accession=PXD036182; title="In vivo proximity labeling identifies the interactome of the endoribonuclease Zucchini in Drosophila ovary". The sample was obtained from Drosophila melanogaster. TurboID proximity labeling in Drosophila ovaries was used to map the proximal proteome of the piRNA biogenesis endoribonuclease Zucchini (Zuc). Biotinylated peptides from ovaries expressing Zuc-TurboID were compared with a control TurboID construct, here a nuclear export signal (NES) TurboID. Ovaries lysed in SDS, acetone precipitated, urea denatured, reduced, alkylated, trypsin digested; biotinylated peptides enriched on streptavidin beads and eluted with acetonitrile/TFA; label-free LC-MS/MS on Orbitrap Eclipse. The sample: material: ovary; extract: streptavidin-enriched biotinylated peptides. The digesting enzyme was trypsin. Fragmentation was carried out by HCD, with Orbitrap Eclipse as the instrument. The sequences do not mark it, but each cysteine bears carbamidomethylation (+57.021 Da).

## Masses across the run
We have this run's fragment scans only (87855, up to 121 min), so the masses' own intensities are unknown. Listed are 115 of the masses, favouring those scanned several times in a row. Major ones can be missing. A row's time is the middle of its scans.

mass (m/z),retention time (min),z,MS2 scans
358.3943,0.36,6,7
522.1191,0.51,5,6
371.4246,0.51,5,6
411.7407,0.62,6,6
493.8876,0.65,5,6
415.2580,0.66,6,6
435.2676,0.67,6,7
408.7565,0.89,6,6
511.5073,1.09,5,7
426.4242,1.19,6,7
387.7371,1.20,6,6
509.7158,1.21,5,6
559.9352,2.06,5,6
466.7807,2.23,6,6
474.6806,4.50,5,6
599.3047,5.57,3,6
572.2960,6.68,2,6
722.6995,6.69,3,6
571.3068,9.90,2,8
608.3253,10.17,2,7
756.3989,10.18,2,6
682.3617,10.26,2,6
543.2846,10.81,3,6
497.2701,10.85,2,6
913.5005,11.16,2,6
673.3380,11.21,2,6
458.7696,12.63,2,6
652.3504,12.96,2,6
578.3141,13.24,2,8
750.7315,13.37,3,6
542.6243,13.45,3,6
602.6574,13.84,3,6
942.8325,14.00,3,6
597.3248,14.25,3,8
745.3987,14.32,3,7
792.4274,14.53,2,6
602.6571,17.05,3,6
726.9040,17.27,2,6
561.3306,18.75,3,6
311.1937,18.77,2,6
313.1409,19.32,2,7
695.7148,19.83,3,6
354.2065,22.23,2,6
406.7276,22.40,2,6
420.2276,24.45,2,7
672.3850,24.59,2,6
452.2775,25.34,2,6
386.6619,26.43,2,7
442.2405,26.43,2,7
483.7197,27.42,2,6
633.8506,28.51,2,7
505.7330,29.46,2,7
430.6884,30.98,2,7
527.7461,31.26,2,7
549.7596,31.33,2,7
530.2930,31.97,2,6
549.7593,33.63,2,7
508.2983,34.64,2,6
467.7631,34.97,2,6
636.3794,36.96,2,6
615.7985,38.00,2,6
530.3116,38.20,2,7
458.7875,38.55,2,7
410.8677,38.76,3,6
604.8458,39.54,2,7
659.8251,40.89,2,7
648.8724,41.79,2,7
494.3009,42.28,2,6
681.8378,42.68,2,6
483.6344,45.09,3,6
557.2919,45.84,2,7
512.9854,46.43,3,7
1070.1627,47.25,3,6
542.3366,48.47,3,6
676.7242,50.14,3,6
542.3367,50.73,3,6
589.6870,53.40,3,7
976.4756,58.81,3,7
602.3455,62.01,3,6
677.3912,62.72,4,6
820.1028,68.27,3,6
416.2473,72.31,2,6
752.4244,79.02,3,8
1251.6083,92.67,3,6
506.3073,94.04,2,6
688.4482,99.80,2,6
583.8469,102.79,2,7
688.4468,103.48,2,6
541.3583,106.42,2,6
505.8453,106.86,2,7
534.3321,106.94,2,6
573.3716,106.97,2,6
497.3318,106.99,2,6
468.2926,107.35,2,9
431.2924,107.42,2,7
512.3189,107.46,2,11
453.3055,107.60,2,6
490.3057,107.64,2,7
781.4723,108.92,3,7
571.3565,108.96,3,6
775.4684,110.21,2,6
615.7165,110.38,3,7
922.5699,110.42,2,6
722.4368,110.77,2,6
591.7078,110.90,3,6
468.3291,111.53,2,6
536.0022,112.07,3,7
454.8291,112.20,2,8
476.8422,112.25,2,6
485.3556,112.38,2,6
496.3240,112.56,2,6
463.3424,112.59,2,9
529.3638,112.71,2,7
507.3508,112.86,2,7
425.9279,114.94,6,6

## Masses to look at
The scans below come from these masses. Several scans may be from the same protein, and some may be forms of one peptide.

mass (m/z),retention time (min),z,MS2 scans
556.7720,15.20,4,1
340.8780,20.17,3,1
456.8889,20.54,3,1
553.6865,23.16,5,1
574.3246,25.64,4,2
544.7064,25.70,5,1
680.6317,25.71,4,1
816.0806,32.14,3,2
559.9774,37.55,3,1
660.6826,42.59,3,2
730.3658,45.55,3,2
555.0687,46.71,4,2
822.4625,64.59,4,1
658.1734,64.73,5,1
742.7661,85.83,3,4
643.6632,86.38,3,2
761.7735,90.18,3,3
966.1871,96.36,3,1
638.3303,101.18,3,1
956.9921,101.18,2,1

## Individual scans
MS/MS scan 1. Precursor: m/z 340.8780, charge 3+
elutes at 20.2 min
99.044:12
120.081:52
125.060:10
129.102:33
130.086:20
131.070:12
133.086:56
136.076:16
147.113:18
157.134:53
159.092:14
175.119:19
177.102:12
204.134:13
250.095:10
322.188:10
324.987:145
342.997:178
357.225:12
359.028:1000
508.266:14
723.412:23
Marked peaks: y1 +K = 147.113; y2 +G = 204.134; y6 = 723.412; y1-H2O = 129.102; y1-NH3 = 130.086; a2 = 157.134; immonium Y = 136.076
Candidate sequences:
- AILSRLYGK (confidence 90%)
Source protein: ATP synthase subunit gamma, mitochondrial (ATPsyngamma, O01666)

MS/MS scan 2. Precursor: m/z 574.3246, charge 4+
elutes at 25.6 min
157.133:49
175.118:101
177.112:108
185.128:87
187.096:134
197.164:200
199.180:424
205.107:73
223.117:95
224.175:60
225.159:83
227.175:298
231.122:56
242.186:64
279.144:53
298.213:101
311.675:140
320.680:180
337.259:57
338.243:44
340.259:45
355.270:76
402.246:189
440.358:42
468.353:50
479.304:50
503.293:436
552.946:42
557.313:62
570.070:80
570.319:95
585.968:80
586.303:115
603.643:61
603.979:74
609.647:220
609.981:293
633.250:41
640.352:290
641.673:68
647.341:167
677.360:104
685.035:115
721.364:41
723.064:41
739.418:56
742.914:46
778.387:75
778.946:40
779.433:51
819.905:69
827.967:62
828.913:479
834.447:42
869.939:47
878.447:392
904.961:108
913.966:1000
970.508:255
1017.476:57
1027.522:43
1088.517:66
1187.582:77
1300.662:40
Marked peaks: y1 +R = 175.118; y4 +GVA = 402.246; y5 +T = 503.293; y6 +H = 640.352; y6^2 = 320.680; y7 +V = 739.418; y13^2 = 677.360; y15^2 +SD = 778.387; y16^2 +T = 828.913; y16^3 = 552.946; y17^2 +V = 878.447; y17^3 = 585.968; y18^2 +A = 913.966; y18^3 = 609.647; y19^2 +I = 970.508; y19^3 = 647.341; y20^3 +L = 685.035; b2 +KL = 242.186; b3 +L = 355.270; b4 +I = 468.353; b14^2 = 742.914; b16^2 +AV = 827.967; y6-H2O^2 = 311.675; y16-H2O^2 = 819.905; y17-NH3^2 = 869.939; y18-H2O^2 = 904.961; b2-H2O = 224.175; b2-NH3 = 225.159; b3-H2O = 337.259; b3-NH3 = 338.243; a4 = 440.358; precursor-NH3^4 = 570.070; int IA-CO = 157.133; int IA = 185.128; int LL-CO = 199.180; int LL = 227.175; int LIA = 298.213; int LLI = 340.259; precursor-NH3^4 iso1 = 570.319; y17^3 iso1 = 586.303; y18^3 iso1 = 609.981
Candidate sequences:
- KLLIAVTSDRGLCGAVHTGVAR (confidence 99%)
Source protein: ATP synthase subunit gamma, mitochondrial (ATPsyngamma, O01666)

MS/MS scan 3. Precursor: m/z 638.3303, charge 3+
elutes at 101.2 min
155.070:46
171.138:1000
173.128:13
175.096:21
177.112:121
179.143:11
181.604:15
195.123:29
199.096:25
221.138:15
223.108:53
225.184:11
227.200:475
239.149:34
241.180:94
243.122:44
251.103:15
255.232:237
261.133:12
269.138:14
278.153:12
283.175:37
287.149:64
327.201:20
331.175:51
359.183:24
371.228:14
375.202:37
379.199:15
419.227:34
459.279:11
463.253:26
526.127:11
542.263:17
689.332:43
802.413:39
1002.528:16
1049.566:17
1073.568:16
Marked peaks: y2 +MK = 278.153; y3 +T = 379.199; y4 +Y = 542.263; y5 +F = 689.332; y6 +I = 802.413; y8 +SL = 1002.528; y9 +A = 1073.568; b2 +SY = 251.103; a2 = 223.108
Candidate sequences:
- SYLEFSLASLIFYTMK (confidence 90%)
Source protein: ATP synthase subunit gamma, mitochondrial (ATPsyngamma, O01666)

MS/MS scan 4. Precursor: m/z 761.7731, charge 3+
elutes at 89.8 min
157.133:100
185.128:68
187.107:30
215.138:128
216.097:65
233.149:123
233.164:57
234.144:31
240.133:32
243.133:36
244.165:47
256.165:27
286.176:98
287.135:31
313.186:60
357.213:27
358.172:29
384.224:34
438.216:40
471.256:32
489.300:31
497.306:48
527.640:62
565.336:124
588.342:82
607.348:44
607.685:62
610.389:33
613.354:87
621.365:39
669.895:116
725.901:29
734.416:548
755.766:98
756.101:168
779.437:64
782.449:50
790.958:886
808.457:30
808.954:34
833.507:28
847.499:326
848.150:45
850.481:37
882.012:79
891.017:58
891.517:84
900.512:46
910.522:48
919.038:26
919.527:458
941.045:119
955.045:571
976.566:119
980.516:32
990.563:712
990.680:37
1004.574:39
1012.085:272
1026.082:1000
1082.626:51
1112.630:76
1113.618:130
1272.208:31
Marked peaks: no ion series assigned
Candidate sequences: unidentified

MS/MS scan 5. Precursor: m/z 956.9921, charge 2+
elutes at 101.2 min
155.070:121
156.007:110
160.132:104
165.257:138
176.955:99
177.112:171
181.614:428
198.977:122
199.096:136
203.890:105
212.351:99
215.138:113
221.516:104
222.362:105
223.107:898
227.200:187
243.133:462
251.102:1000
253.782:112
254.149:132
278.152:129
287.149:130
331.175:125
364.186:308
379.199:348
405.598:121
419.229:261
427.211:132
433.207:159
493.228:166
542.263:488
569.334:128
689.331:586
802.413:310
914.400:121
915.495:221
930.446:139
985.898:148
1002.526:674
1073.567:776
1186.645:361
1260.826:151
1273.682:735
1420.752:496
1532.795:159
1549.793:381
The same neutral mass as scan 3, at another charge and at about the same time. Shared peaks include scan 3's b2, y2, y3, y4, y5, y6, y8 and y9.
Marked peaks: y2 +MK = 278.152; y3 +T = 379.199; y4 +Y = 542.263; y5 +F = 689.331; y6 +I = 802.413; y7 +L = 915.495; y8 +S = 1002.526; y9 +A = 1073.567; y10 +L = 1186.645; y11 +S = 1273.682; y12 +F = 1420.752; y13 +E = 1549.793; b2 +SY = 251.102; b3 +L = 364.186; b4 +E = 493.228; a2 = 223.107; int LE-CO = 215.138; int LE = 243.133; int FSLA = 419.229
Candidate sequences:
- SYLEFSLASLIFYTMK (confidence 99%)
Source protein: ATP synthase subunit gamma, mitochondrial (ATPsyngamma, O01666)

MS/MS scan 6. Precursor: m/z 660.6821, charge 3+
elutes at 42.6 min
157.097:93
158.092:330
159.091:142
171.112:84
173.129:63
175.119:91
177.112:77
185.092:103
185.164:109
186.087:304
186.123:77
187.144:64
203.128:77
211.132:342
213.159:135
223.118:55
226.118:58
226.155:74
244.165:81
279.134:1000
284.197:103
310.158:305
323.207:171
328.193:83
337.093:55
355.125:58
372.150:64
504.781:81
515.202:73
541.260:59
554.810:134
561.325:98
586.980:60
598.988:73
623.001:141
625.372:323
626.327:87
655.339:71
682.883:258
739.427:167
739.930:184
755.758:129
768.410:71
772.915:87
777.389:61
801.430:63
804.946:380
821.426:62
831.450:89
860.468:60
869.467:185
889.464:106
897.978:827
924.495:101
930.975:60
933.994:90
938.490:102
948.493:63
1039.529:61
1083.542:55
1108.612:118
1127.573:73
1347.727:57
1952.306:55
Marked peaks: y1 +R = 175.119; y8^2 = 504.781; y9^2 +L = 561.325; y10^2 +K = 625.372; y11^2 +D = 682.883; y12^2 +I = 739.427; y13^2 +M = 804.946; y14^2 +E = 869.467; y15^2 +G = 897.978; y15^3 = 598.988; b2 +NA = 186.087; b4 +GE = 372.150; y11-NH3 = 1347.727; y14-H2O^2 = 860.468; y15-NH3^2 = 889.464; y16-H2O^2 = 924.495; b4-NH3 = 355.125; a2 = 158.092; y12^2 iso1 = 739.930
Candidate sequences:
- NAGEMIDKLTLTFNRTR (confidence 99%)
Source protein: ATP synthase subunit gamma, mitochondrial (ATPsyngamma, O01666)

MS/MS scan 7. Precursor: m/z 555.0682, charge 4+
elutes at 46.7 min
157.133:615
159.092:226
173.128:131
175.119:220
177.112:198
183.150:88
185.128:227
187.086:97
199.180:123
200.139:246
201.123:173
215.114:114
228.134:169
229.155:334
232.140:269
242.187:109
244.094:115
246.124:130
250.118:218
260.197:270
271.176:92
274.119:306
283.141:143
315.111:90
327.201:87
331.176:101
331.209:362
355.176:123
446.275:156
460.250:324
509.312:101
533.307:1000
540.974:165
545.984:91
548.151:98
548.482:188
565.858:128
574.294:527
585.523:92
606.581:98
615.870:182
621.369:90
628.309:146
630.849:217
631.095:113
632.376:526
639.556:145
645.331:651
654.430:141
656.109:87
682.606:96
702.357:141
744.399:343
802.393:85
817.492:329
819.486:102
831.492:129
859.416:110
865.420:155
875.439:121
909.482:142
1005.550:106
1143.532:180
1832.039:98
Marked peaks: y1 +R = 175.119; y2 +G = 232.140; y3 +V = 331.209; y4 +E = 460.250; y5 +N = 574.294; y6 +A = 645.331; y7 +V = 744.399; y8 +M = 875.439; b2 +AI = 185.128; b5^2 +LSR = 271.176; b6 +L = 654.430; b7 +Y = 817.492; y2-NH3 = 215.114; y6-NH3 = 628.309; a2 = 157.133
Candidate sequences:
- AILSRLYGKNILMVANEVGR (confidence 99%)
Source protein: ATP synthase subunit gamma, mitochondrial (ATPsyngamma, O01666)

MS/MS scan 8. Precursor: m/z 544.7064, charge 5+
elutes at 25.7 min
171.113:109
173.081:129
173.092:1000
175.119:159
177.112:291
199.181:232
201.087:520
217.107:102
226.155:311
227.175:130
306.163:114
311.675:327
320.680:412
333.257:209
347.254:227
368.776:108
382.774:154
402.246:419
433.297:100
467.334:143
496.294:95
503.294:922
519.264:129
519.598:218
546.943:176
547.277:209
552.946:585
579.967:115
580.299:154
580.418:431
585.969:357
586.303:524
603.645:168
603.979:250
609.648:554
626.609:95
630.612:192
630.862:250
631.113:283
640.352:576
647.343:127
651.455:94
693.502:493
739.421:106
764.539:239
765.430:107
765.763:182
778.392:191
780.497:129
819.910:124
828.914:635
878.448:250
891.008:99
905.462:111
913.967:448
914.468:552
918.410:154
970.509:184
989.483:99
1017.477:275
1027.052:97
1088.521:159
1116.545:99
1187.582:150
Relative to scan 2, the neutral mass is about 425.23 Da heavier. The peaks in common include scan 2's y16^2, y16^3, y17^2, y17^3, y18^2, y18^3, y19^2 and y19^3. Shifted by that mass: scan 2's b3 to 780.497 (b7 here).
Marked peaks: y1 +R = 175.119; y4 +GVA = 402.246; y5 +T = 503.294; y6 +H = 640.352; y6^2 = 320.680; y7 +V = 739.421; y15^2 = 778.392; y15^3 = 519.264; y16^2 +T = 828.914; y16^3 = 552.946; y17^2 +V = 878.448; y17^3 = 585.969; y18^2 +A = 913.967; y18^3 = 609.648; y19^2 +I = 970.509; y19^3 = 647.343; y20^2 +L = 1027.052; y22^3 +KL = 765.430; b2 +AE = 201.087; b7 = 780.497; y6-H2O^2 = 311.675; y16-H2O^2 = 819.910; y18-NH3^2 = 905.462; a2 = 173.092; int AV = 171.113; int LL-CO = 199.181; int PK = 226.155; int LL = 227.175; int PKKL = 467.334; int PKKLL = 580.418; int PKKLLI = 693.502; y15^3 iso1 = 519.598; y17^3 iso1 = 586.303; y22^3 iso1 = 765.763; y18^2 iso1 = 914.468
Candidate sequences:
- AEPKKLLIAVTSDRGLCGAVHTGVAR (confidence 99%)
Source protein: ATP synthase subunit gamma, mitochondrial (ATPsyngamma, O01666)

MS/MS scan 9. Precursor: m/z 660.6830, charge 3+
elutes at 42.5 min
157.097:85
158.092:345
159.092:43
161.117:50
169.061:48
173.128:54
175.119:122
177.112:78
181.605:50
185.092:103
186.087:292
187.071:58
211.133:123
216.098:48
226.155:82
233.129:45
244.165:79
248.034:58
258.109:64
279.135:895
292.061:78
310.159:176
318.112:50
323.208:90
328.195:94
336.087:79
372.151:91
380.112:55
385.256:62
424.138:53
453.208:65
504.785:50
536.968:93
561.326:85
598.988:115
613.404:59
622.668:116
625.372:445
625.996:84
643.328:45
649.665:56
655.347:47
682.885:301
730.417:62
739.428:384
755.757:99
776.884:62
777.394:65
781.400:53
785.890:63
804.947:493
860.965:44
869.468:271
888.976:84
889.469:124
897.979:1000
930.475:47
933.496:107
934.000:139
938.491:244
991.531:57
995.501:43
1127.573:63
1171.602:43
The same precursor as scan 6 and at about the same time. Recurring here: that scan's y9^2, y10^2, y11^2, y12^2, y13^2, y14^2, y15^2 and y15^3.
Marked peaks: y1 +R = 175.119; y8^2 = 504.785; y9^2 +L = 561.326; y10^2 +K = 625.372; y11^2 +D = 682.885; y12^2 +I = 739.428; y13^2 +M = 804.947; y14^2 +E = 869.468; y15^2 +G = 897.979; y15^3 = 598.988; y16^2 +A = 933.496; y16^3 = 622.668; b2 +NA = 186.087; b4 +GE = 372.151; y6-NH3 = 777.394; y8-NH3 = 991.531; y12-H2O^2 = 730.417; y15-H2O^2 = 888.976; y15-NH3^2 = 889.469; b2-NH3 = 169.061; a2 = 158.092; int GE = 187.071; int AGE = 258.109; int GEM = 318.112; y16^2 iso1 = 934.000
Candidate sequences:
- NAGEMIDKLTLTFNRTR (confidence 99%)
Source protein: ATP synthase subunit gamma, mitochondrial (ATPsyngamma, O01666)

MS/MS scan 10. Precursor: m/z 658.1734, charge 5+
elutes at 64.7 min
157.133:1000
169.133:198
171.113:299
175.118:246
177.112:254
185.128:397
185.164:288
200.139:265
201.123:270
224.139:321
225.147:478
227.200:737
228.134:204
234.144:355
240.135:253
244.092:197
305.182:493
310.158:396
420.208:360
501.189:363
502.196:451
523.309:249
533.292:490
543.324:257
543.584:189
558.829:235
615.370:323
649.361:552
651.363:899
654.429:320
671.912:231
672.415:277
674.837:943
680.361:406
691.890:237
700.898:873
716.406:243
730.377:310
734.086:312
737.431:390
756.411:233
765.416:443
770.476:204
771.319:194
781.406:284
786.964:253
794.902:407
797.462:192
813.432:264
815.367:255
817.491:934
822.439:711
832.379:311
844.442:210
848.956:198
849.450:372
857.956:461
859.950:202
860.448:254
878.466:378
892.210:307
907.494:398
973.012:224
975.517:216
Against scan 7, the neutral mass is about 1069.59 Da heavier. The peaks in common include scan 7's b2, b6 and b7.
Marked peaks: y2 +SK = 234.144; y3 +A = 305.182; y4 +D = 420.208; y5 +L = 533.292; y6 +F = 680.361; y7 +T = 781.406; y8 +P = 878.466; y9 +P = 975.517; y12^2 +GRL = 651.363; y13^2 +V = 700.898; y14^2 +E = 765.416; y15^2 +N = 822.439; y16^2 +A = 857.956; y17^2 +V = 907.494; y18^2 +M = 973.012; b2 +AI = 185.128; b6 = 654.429; b7 +Y = 817.491; b10^2 +GKN = 558.829; b11^2 +I = 615.370; b12^2 +L = 671.912; b13^2 +M = 737.431; b14^2 +V = 786.964; y8-H2O = 860.448; y13-H2O^2 = 691.890; y14-H2O^2 = 756.411; y15-H2O^2 = 813.432; y16-H2O^2 = 848.956; y16-NH3^2 = 849.450; a2 = 157.133; int VA = 171.113; int NI-CO = 200.139; int LS = 201.123; int NI = 228.134; int NE = 244.092; b12^2 iso1 = 672.415
Candidate sequences:
- AILSRLYGKNILMVANEVGRLPPTFLDASK (confidence 99%)
Source protein: ATP synthase subunit gamma, mitochondrial (ATPsyngamma, O01666)

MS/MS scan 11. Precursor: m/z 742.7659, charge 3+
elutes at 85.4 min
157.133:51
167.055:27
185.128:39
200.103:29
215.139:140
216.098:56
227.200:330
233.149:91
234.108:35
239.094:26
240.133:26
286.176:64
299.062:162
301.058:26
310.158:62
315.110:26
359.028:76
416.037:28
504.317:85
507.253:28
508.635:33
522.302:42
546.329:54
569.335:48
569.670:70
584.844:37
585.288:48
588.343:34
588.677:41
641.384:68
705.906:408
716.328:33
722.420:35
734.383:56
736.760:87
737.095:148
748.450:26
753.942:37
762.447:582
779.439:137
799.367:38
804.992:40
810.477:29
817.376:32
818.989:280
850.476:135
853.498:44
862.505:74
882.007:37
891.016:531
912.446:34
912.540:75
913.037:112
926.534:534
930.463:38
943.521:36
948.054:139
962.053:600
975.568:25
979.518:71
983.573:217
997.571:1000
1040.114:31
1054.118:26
Marked peaks: y2 +LT = 233.149; y15^2 = 779.439; b10^2 = 584.844; b11^2 +I = 641.384; b12^2 +E = 705.906; b13^2 +I = 762.447; b14^2 +I = 818.989; b15^2 +S = 862.505; b16^2 +G = 891.016; b17^2 +A = 926.534; b18^2 +A = 962.053; b19^2 +A = 997.571; b20^2 +L = 1054.118; y2-H2O = 215.139; y3-H2O = 286.176; b14-NH3^2 = 810.477; b15-H2O^2 = 853.498; b16-H2O^2 = 882.007; precursor-H2O^3 = 736.760; precursor-NH3^3 = 737.095; int AL-CO = 157.133; int AL = 185.128; int QA = 200.103; int SGA = 216.098
Candidate sequences:
- TRQAVITRELIEIISGAAALT (confidence 99%)
Source protein: ATP synthase subunit gamma, mitochondrial (ATPsyngamma, O01666)

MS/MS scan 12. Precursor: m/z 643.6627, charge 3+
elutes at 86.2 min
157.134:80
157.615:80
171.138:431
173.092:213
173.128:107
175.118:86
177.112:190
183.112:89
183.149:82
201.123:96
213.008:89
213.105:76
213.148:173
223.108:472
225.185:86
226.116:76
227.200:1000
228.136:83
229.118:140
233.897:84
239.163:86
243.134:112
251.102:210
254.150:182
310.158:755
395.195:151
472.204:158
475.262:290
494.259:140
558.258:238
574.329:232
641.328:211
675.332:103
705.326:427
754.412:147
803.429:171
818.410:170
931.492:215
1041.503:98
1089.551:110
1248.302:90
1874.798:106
Compared with scan 5, the neutral mass is about 16.00 Da heavier. The peaks in common include that scan's b2. Moved by the same mass: scan 5's y3 to 395.195, y4 to 558.258, y5 to 705.326, y6 to 818.410, y7 to 931.492.
Marked peaks: y3 +TM(ox)K = 395.195; y4 +Y = 558.258; y5 +F = 705.326; y6 +I = 818.410; y7 +L = 931.492; b2 +SY = 251.102; y4-CH4SO = 494.259; y5-CH4SO = 641.328; y6-CH4SO = 754.412; a2 = 223.108
Candidate sequences:
- SYLEFSLASLIFYTM(ox)K (confidence 90%)
Source protein: ATP synthase subunit gamma, mitochondrial (ATPsyngamma, O01666)

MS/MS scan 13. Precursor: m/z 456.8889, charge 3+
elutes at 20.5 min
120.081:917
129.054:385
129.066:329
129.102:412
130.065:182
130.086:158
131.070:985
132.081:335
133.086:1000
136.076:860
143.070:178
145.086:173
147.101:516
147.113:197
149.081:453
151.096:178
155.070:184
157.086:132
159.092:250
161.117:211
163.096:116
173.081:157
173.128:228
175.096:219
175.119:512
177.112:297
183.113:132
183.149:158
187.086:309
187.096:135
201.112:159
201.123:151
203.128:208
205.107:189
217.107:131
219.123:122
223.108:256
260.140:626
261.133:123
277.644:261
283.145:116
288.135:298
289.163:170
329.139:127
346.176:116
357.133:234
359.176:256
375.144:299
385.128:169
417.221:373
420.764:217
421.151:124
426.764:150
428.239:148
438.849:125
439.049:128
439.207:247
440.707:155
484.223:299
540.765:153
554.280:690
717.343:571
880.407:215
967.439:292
Marked peaks: y1 +R = 175.119; y2 +N = 289.163; y2^2 = 145.086; y3 +Q = 417.221; y4 +H = 554.280; y4^2 = 277.644; y5 +Y = 717.343; y5^2 = 359.176; y6 +Y = 880.407; y6^2 = 440.707; y7 +S = 967.439; y7^2 = 484.223; y8^2 +L = 540.765; b2 +TW = 288.135; a2 = 260.140; immonium Y = 136.076; immonium W = 159.092
Candidate sequences:
- TWLSYYHQNR isolated at M+1 (confidence 99%)
Source protein: Splicing factor 3B subunit 3 (Sf3b3, Q9W0M7)

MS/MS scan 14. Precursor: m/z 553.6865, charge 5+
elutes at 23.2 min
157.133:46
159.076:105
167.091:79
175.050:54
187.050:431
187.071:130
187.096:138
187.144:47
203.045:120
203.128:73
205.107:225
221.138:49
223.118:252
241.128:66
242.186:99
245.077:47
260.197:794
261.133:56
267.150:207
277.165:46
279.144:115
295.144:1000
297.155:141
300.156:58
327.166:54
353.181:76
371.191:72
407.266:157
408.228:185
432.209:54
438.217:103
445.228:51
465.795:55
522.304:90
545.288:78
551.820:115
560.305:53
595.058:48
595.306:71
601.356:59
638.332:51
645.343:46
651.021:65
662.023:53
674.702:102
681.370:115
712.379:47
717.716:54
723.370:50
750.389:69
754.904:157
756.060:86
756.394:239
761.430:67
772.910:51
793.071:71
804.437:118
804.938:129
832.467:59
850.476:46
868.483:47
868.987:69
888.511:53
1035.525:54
Marked peaks: y8^2 = 465.795; y10^2 +GD = 551.820; y11^2 +V = 601.356; y12^2 +C = 681.370; y13^2 +F = 754.904; y14^2 +V = 804.437; y15^2 +K = 868.483; y17^3 +NT = 651.021; y18^3 +A = 674.702; y19^3 +E = 717.716; y20^3 +D = 756.060; b2 +GE = 187.071; b3 +L = 300.156; b4 +A = 371.191; b4-H2O = 353.181; a2 = 159.076; y14^2 iso1 = 804.938; y15^2 iso1 = 868.987
Candidate sequences:
- GELAQDEANTKVFCVGDKSRAILSR (confidence 99%)
Source protein: ATP synthase subunit gamma, mitochondrial (ATPsyngamma, O01666)

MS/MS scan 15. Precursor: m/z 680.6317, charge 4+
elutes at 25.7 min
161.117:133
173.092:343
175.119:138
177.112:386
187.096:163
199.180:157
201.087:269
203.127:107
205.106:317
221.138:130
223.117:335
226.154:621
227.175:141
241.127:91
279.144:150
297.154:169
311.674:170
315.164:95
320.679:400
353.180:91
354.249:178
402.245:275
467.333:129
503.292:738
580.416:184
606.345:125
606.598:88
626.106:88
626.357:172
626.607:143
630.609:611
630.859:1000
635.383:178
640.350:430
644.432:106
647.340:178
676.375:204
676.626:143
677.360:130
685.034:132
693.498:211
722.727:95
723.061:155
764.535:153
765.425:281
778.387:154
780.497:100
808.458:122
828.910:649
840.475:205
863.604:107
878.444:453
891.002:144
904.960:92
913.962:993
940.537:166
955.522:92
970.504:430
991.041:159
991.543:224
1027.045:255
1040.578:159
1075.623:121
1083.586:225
The same neutral mass as scan 8, in a different charge state and at about the same time. Recurring here: scan 8's y15^2, y16^2, y17^2, y18^2, y19^2, y19^3, y20^2 and y22^3.
Marked peaks: y1 +R = 175.119; y4 +GVA = 402.245; y5 +T = 503.292; y6 +H = 640.350; y6^2 = 320.679; y13^2 = 677.360; y15^2 +SD = 778.387; y16^2 +T = 828.910; y17^2 +V = 878.444; y18^2 +A = 913.962; y19^2 +I = 970.504; y19^3 = 647.340; y20^2 +L = 1027.045; y20^3 = 685.034; y21^2 +L = 1083.586; y21^3 = 722.727; y22^3 +K = 765.425; y23^4 +K = 606.345; y24^3 +P = 840.475; y24^4 = 630.609; b2 +AE = 201.087; b7 = 780.497; b18^2 = 955.522; b19^2 +A = 991.041; b20^2 +V = 1040.578; y6-H2O^2 = 311.674; y18-H2O^2 = 904.960; b4-NH3^2 = 205.106; a2 = 173.092; precursor-NH3^4 = 676.375; int LL-CO = 199.180; int PK = 226.154; int LL = 227.175; int PKK = 354.249; int PKKL = 467.333; int PKKLL = 580.416; int PKKLLI = 693.498; y23^4 iso1 = 606.598; y24^4 iso1 = 630.859; precursor-NH3^4 iso1 = 676.626; y21^3 iso1 = 723.061; b19^2 iso1 = 991.543
Candidate sequences:
- AEPKKLLIAVTSDRGLCGAVHTGVAR (confidence 99%)
Source protein: ATP synthase subunit gamma, mitochondrial (ATPsyngamma, O01666)

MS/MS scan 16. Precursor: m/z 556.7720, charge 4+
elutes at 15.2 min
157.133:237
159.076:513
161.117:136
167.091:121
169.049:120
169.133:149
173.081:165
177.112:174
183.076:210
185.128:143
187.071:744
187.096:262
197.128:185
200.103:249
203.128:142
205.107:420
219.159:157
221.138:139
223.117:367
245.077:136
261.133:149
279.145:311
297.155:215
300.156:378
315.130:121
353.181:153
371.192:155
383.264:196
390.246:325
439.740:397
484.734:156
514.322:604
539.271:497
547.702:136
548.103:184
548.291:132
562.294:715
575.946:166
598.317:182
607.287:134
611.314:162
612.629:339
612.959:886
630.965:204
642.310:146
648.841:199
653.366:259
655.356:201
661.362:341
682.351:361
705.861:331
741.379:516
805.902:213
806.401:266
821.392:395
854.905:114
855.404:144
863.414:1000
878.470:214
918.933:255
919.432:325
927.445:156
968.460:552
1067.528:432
Against scan 14, the neutral mass is about 540.34 Da lighter. The peaks in common include that scan's b2, b3 and b4. Moved by the same mass, divided by the ion's charge: scan 14's y13^2 to 484.734 (y8^2 here), y15^2 to 598.317 (y10^2 here), y20^3 to 575.946 (y15^3 here).
Marked peaks: y3 +KSR = 390.246; y5 +GD = 562.294; y6 +V = 661.362; y7 +C = 821.392; y8 +F = 968.460; y8^2 = 484.734; y9 +V = 1067.528; y10^2 +K = 598.317; y11^2 +T = 648.841; y12^2 +N = 705.861; y13^2 +A = 741.379; y14^2 +E = 805.902; y15^2 +D = 863.414; y15^3 = 575.946; y16^2 +Q = 927.445; y17^3 +A = 642.310; b2 +GE = 187.071; b3 +L = 300.156; b4 +A = 371.192; y15-NH3^2 = 854.905; y16-NH3^2 = 918.933; b4-H2O = 353.181; a2 = 159.076; int LA-CO = 157.133; int LA = 185.128; int AQ = 200.103; int DE = 245.077; int AQD = 315.130; y14^2 iso1 = 806.401; y15-NH3^2 iso1 = 855.404; y16-NH3^2 iso1 = 919.432
Candidate sequences:
- GELAQDEANTKVFCVGDKSR (confidence 99%)
Source protein: ATP synthase subunit gamma, mitochondrial (ATPsyngamma, O01666)

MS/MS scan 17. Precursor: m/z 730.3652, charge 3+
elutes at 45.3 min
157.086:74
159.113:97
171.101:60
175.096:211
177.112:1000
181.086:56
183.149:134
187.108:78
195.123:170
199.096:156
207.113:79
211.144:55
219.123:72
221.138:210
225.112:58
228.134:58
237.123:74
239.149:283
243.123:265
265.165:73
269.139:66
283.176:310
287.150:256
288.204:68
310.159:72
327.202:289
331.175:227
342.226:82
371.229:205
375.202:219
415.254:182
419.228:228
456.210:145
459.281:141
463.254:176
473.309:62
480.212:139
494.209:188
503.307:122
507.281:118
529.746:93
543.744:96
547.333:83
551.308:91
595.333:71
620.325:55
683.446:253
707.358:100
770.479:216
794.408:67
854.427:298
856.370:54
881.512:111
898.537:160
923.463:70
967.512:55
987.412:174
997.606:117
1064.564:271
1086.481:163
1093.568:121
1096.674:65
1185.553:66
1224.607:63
Marked peaks: y6 = 620.325; y7 +S = 707.358; y8 +F = 854.427; y9 +I = 967.512; y10 +P = 1064.564; b2 +SV = 187.108; a2 = 159.113
Candidate sequences:
- SVVSYQCSTLPIFSGSTVEK (confidence 90%)
Source protein: ATP synthase subunit gamma, mitochondrial (ATPsyngamma, O01666)

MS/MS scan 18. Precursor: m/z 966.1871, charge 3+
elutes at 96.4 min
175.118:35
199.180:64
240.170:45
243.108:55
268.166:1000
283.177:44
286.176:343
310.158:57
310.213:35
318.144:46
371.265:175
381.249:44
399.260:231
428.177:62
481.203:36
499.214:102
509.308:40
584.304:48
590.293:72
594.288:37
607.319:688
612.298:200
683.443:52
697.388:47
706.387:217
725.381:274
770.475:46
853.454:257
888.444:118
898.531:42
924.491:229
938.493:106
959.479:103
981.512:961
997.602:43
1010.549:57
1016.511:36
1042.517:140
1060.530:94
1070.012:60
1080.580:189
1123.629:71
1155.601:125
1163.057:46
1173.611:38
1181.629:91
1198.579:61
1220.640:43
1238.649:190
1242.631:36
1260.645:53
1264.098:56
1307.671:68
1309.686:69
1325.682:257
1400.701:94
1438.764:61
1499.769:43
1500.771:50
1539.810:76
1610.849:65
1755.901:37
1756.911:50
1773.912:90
Marked peaks: y1 +R = 175.118; y5 = 607.319; y6 +V = 706.387; y7 +F = 853.454; y8 +A = 924.491; y9 +G = 981.512; y10 +V = 1080.580; y11 +T = 1181.629; y12 +G = 1238.649; y13 +S = 1325.682; y14 +L = 1438.764; y15 +T = 1539.810; y16 +A = 1610.849; y17 +Y = 1773.912; b3 +ATL = 286.176; b4 +I = 399.260; b8 = 697.388; b11 +EAL = 1010.549; b12 +I = 1123.629; y5-NH3 = 590.293; y12-H2O = 1220.640; y13-H2O = 1307.671; y17-H2O = 1755.901; b3-H2O = 268.166; b4-H2O = 381.249; a4 = 371.265; int PGGSE = 428.177; int PGGSEA = 499.214; y17-H2O iso1 = 1756.911
Candidate sequences:
- ATLIPGGSEALIYATLSGTVGAFVPFTSR (confidence 99%)
Source protein: Splicing factor 3B subunit 3 (Sf3b3, Q9W0M7)

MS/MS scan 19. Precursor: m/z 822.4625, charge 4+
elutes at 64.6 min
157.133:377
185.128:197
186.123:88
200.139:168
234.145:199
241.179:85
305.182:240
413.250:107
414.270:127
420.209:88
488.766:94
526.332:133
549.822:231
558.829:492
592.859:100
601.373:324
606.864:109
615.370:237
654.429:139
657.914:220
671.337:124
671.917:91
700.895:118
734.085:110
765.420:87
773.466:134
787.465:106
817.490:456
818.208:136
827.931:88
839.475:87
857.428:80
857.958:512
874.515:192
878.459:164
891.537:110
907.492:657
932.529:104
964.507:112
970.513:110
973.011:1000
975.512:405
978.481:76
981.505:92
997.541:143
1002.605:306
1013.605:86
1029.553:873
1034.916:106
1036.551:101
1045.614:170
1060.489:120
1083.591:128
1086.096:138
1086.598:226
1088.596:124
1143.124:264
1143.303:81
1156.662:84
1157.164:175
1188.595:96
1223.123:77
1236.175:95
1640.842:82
Same neutral mass as scan 10, at another charge and at about the same time. Recurring here: that scan's y4, y8, y9, y13^2, y14^2, y16^2, y17^2 and y18^2.
Marked peaks: y2 +SK = 234.145; y3 +A = 305.182; y4 +D = 420.209; y8 = 878.459; y9 +P = 975.512; y10 +L = 1088.596; y13^2 +VGR = 700.895; y14^2 +E = 765.420; y16^2 +AN = 857.958; y17^2 +V = 907.492; y18^2 +M = 973.011; y19^2 +L = 1029.553; y20^2 +I = 1086.096; y21^2 +N = 1143.124; y28^3 = 1034.916; b2 +AI = 185.128; b6 = 654.429; b7 +Y = 817.490; b8 +G = 874.515; b9 +K = 1002.605; b10^2 +N = 558.829; b11^2 +I = 615.370; b12^2 +L = 671.917; b21^2 = 1156.662; y18-NH3^2 = 964.507; b10-H2O^2 = 549.822; b11-NH3^2 = 606.864; a2 = 157.133; precursor-NH3^4 = 818.208; int GK = 186.123; int GKNI = 413.250; int PPTFLD = 671.337; y20^2 iso1 = 1086.598; b21^2 iso1 = 1157.164
Candidate sequences:
- AILSRLYGKNILMVANEVGRLPPTFLDASK (confidence 99%)
Source protein: ATP synthase subunit gamma, mitochondrial (ATPsyngamma, O01666)

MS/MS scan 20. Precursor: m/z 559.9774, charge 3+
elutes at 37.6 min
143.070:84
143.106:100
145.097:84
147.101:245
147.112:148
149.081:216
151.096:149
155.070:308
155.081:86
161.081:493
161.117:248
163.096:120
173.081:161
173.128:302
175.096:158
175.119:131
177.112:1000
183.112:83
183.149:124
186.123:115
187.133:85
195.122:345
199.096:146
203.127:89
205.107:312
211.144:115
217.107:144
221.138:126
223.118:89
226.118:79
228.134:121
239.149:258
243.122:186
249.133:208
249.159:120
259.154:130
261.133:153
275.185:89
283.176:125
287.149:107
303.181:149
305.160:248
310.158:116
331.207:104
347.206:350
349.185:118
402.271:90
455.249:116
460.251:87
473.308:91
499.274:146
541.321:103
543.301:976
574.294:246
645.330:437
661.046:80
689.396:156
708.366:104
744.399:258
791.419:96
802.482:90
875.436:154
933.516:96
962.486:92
Marked peaks: y1 +R = 175.119; y3 +VG = 331.207; y4 +E = 460.251; y5 +N = 574.294; y6 +A = 645.330; y7 +V = 744.399; y8 +M = 875.436; b6 = 689.396; b7 +L = 802.482; b8 +M = 933.516; a2 = 249.159
Candidate sequences:
- LYGKNILMVANEVGR isolated at M+1 (confidence 99%)
Source protein: ATP synthase subunit gamma, mitochondrial (ATPsyngamma, O01666)

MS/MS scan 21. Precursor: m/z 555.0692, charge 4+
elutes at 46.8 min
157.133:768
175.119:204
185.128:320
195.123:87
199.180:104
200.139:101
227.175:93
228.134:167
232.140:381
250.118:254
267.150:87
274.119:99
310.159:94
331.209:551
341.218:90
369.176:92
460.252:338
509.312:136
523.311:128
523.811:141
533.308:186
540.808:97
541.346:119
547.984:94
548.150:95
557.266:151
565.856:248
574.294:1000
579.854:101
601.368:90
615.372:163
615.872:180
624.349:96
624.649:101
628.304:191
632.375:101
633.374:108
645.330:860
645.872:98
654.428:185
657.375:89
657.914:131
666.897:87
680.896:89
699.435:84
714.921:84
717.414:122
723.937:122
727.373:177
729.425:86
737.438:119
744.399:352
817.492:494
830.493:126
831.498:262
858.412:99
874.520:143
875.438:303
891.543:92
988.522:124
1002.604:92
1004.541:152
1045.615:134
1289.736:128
Same precursor as scan 7 and at about the same time. Recurring here: scan 7's y1, y2, y3, y4, y5, y6, y7 and y8.
Marked peaks: y1 +R = 175.119; y2 +G = 232.140; y3 +V = 331.209; y4 +E = 460.252; y5 +N = 574.294; y6 +A = 645.330; y7 +V = 744.399; y8 +M = 875.438; y9 +L = 988.522; b2 +AI = 185.128; b5 +LSR = 541.346; b6 +L = 654.428; b7 +Y = 817.492; b8 +G = 874.520; b9 +K = 1002.604; b11^2 +NI = 615.372; b13^2 +LM = 737.438; y5-NH3 = 557.266; y6-NH3 = 628.304; y7-NH3 = 727.373; y8-NH3 = 858.412; a2 = 157.133; int IL-CO = 199.180; int NI-CO = 200.139; int IL = 227.175; int NI = 228.134; int NIL = 341.218; b11^2 iso1 = 615.872
Candidate sequences:
- AILSRLYGKNILMVANEVGR (confidence 99%)
Source protein: ATP synthase subunit gamma, mitochondrial (ATPsyngamma, O01666)

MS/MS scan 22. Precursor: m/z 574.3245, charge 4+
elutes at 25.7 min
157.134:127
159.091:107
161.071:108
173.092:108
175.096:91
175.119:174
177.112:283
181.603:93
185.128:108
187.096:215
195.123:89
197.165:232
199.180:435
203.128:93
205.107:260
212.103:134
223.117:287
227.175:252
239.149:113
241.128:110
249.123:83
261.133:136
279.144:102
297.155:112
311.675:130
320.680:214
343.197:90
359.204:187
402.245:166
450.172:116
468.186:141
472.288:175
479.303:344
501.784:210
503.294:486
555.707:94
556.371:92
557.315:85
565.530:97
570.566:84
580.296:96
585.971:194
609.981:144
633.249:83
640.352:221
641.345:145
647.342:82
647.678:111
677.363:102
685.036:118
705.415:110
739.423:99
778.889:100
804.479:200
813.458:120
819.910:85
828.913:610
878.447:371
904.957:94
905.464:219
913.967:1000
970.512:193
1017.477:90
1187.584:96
The same precursor as scan 2 and at about the same time. The peaks in common include that scan's y13^2, y16^2, y17^2, y17^3, y18^2, y19^2, y19^3 and y20^3.
Marked peaks: y1 +R = 175.119; y4 +GVA = 402.245; y5 +T = 503.294; y6 +H = 640.352; y6^2 = 320.680; y7 +V = 739.423; y13^2 = 677.363; y16^2 +TSD = 828.913; y17^2 +V = 878.447; y17^3 = 585.971; y18^2 +A = 913.967; y19^2 +I = 970.512; y19^3 = 647.342; y20^3 +L = 685.036; y6-H2O^2 = 311.675; y16-H2O^2 = 819.910; y18-H2O^2 = 904.957; y18-NH3^2 = 905.464; int IA-CO = 157.134; int IA = 185.128; int LL-CO = 199.180; int LL = 227.175; y19^3 iso1 = 647.678
Candidate sequences:
- KLLIAVTSDRGLCGAVHTGVAR (confidence 99%)
Source protein: ATP synthase subunit gamma, mitochondrial (ATPsyngamma, O01666)

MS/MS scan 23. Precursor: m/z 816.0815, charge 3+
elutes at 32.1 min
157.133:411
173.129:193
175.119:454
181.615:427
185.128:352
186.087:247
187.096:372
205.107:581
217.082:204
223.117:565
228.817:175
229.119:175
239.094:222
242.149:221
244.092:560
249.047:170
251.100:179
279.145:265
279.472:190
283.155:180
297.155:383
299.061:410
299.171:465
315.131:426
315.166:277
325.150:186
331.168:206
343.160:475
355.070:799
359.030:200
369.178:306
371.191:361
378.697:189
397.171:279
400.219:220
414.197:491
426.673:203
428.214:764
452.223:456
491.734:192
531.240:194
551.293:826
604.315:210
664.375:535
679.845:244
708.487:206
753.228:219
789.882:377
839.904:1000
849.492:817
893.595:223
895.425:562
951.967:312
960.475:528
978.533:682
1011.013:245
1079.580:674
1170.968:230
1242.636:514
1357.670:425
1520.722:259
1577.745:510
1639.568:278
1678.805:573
Marked peaks: y1 +R = 175.119; y3 +YN = 452.223; y4 +V = 551.293; y5 +I = 664.375; y7 +GK = 849.492; y8 +E = 978.533; y9 +T = 1079.580; y10 +Y = 1242.636; y11 +D = 1357.670; y12 +Y = 1520.722; y13 +G = 1577.745; y14 +T = 1678.805; y14^2 = 839.904; y16^2 +LQ = 960.475; b2 +IA = 185.128; b3 +N = 299.171; b4 +E = 428.214; y15-NH3^2 = 895.425; y16-NH3^2 = 951.967; a2 = 157.133; a4 = 400.219; int AN = 186.087; int EV = 229.119; int LQ = 242.149; int NE = 244.092; int EGK-H2O = 297.155; int ANE = 315.131; int EGK = 315.166; int NEV-H2O = 325.150; int NEV = 343.160; int ANEV = 414.197
Candidate sequences:
- IANEVLQTGYDYTEGKIVYNR (confidence 99%)
Source protein: ATP synthase subunit gamma, mitochondrial (ATPsyngamma, O01666)

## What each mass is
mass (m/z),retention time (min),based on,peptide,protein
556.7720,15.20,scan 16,GELAQDEANTKVFCVGDKSR,ATPsyngamma
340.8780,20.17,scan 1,AILSRLYGK,ATPsyngamma
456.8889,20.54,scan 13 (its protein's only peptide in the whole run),TWLSYYHQNR isolated at M+1,Sf3b3 (rests on one peptide)
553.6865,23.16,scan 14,GELAQDEANTKVFCVGDKSRAILSR,ATPsyngamma
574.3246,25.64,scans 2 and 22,KLLIAVTSDRGLCGAVHTGVAR,ATPsyngamma
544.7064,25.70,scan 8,AEPKKLLIAVTSDRGLCGAVHTGVAR,ATPsyngamma
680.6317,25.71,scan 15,AEPKKLLIAVTSDRGLCGAVHTGVAR,ATPsyngamma
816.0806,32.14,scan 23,IANEVLQTGYDYTEGKIVYNR,ATPsyngamma
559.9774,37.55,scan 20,LYGKNILMVANEVGR isolated at M+1,ATPsyngamma
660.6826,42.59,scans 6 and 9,NAGEMIDKLTLTFNRTR,ATPsyngamma
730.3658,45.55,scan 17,SVVSYQCSTLPIFSGSTVEK,ATPsyngamma
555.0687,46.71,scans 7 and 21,AILSRLYGKNILMVANEVGR,ATPsyngamma
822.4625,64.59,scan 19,AILSRLYGKNILMVANEVGRLPPTFLDASK,ATPsyngamma
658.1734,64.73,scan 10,AILSRLYGKNILMVANEVGRLPPTFLDASK,ATPsyngamma
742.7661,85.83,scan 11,TRQAVITRELIEIISGAAALT,ATPsyngamma
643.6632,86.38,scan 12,SYLEFSLASLIFYTM(ox)K,ATPsyngamma
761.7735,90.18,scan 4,unassigned,-
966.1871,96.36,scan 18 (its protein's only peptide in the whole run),ATLIPGGSEALIYATLSGTVGAFVPFTSR,Sf3b3 (rests on one peptide)
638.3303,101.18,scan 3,SYLEFSLASLIFYTMK,ATPsyngamma
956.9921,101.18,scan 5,SYLEFSLASLIFYTMK,ATPsyngamma

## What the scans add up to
- Scans 1, 2, 3, 5, 6, 7, 8, 9, 10, 11, 12, 14, 15, 16, 17, 19, 20, 21, 22 and 23: 13 peptides of ATP synthase subunit gamma, mitochondrial (ATPsyngamma, O01666). These scans cover residues 89-114, 118-188, 191-210, 227-242 and 262-297 of its 297 residues.
- Scans 13 and 18: 2 peptides of Splicing factor 3B subunit 3 (Sf3b3, Q9W0M7). These scans cover residues 728-737 and 1117-1145 of its 1227 residues.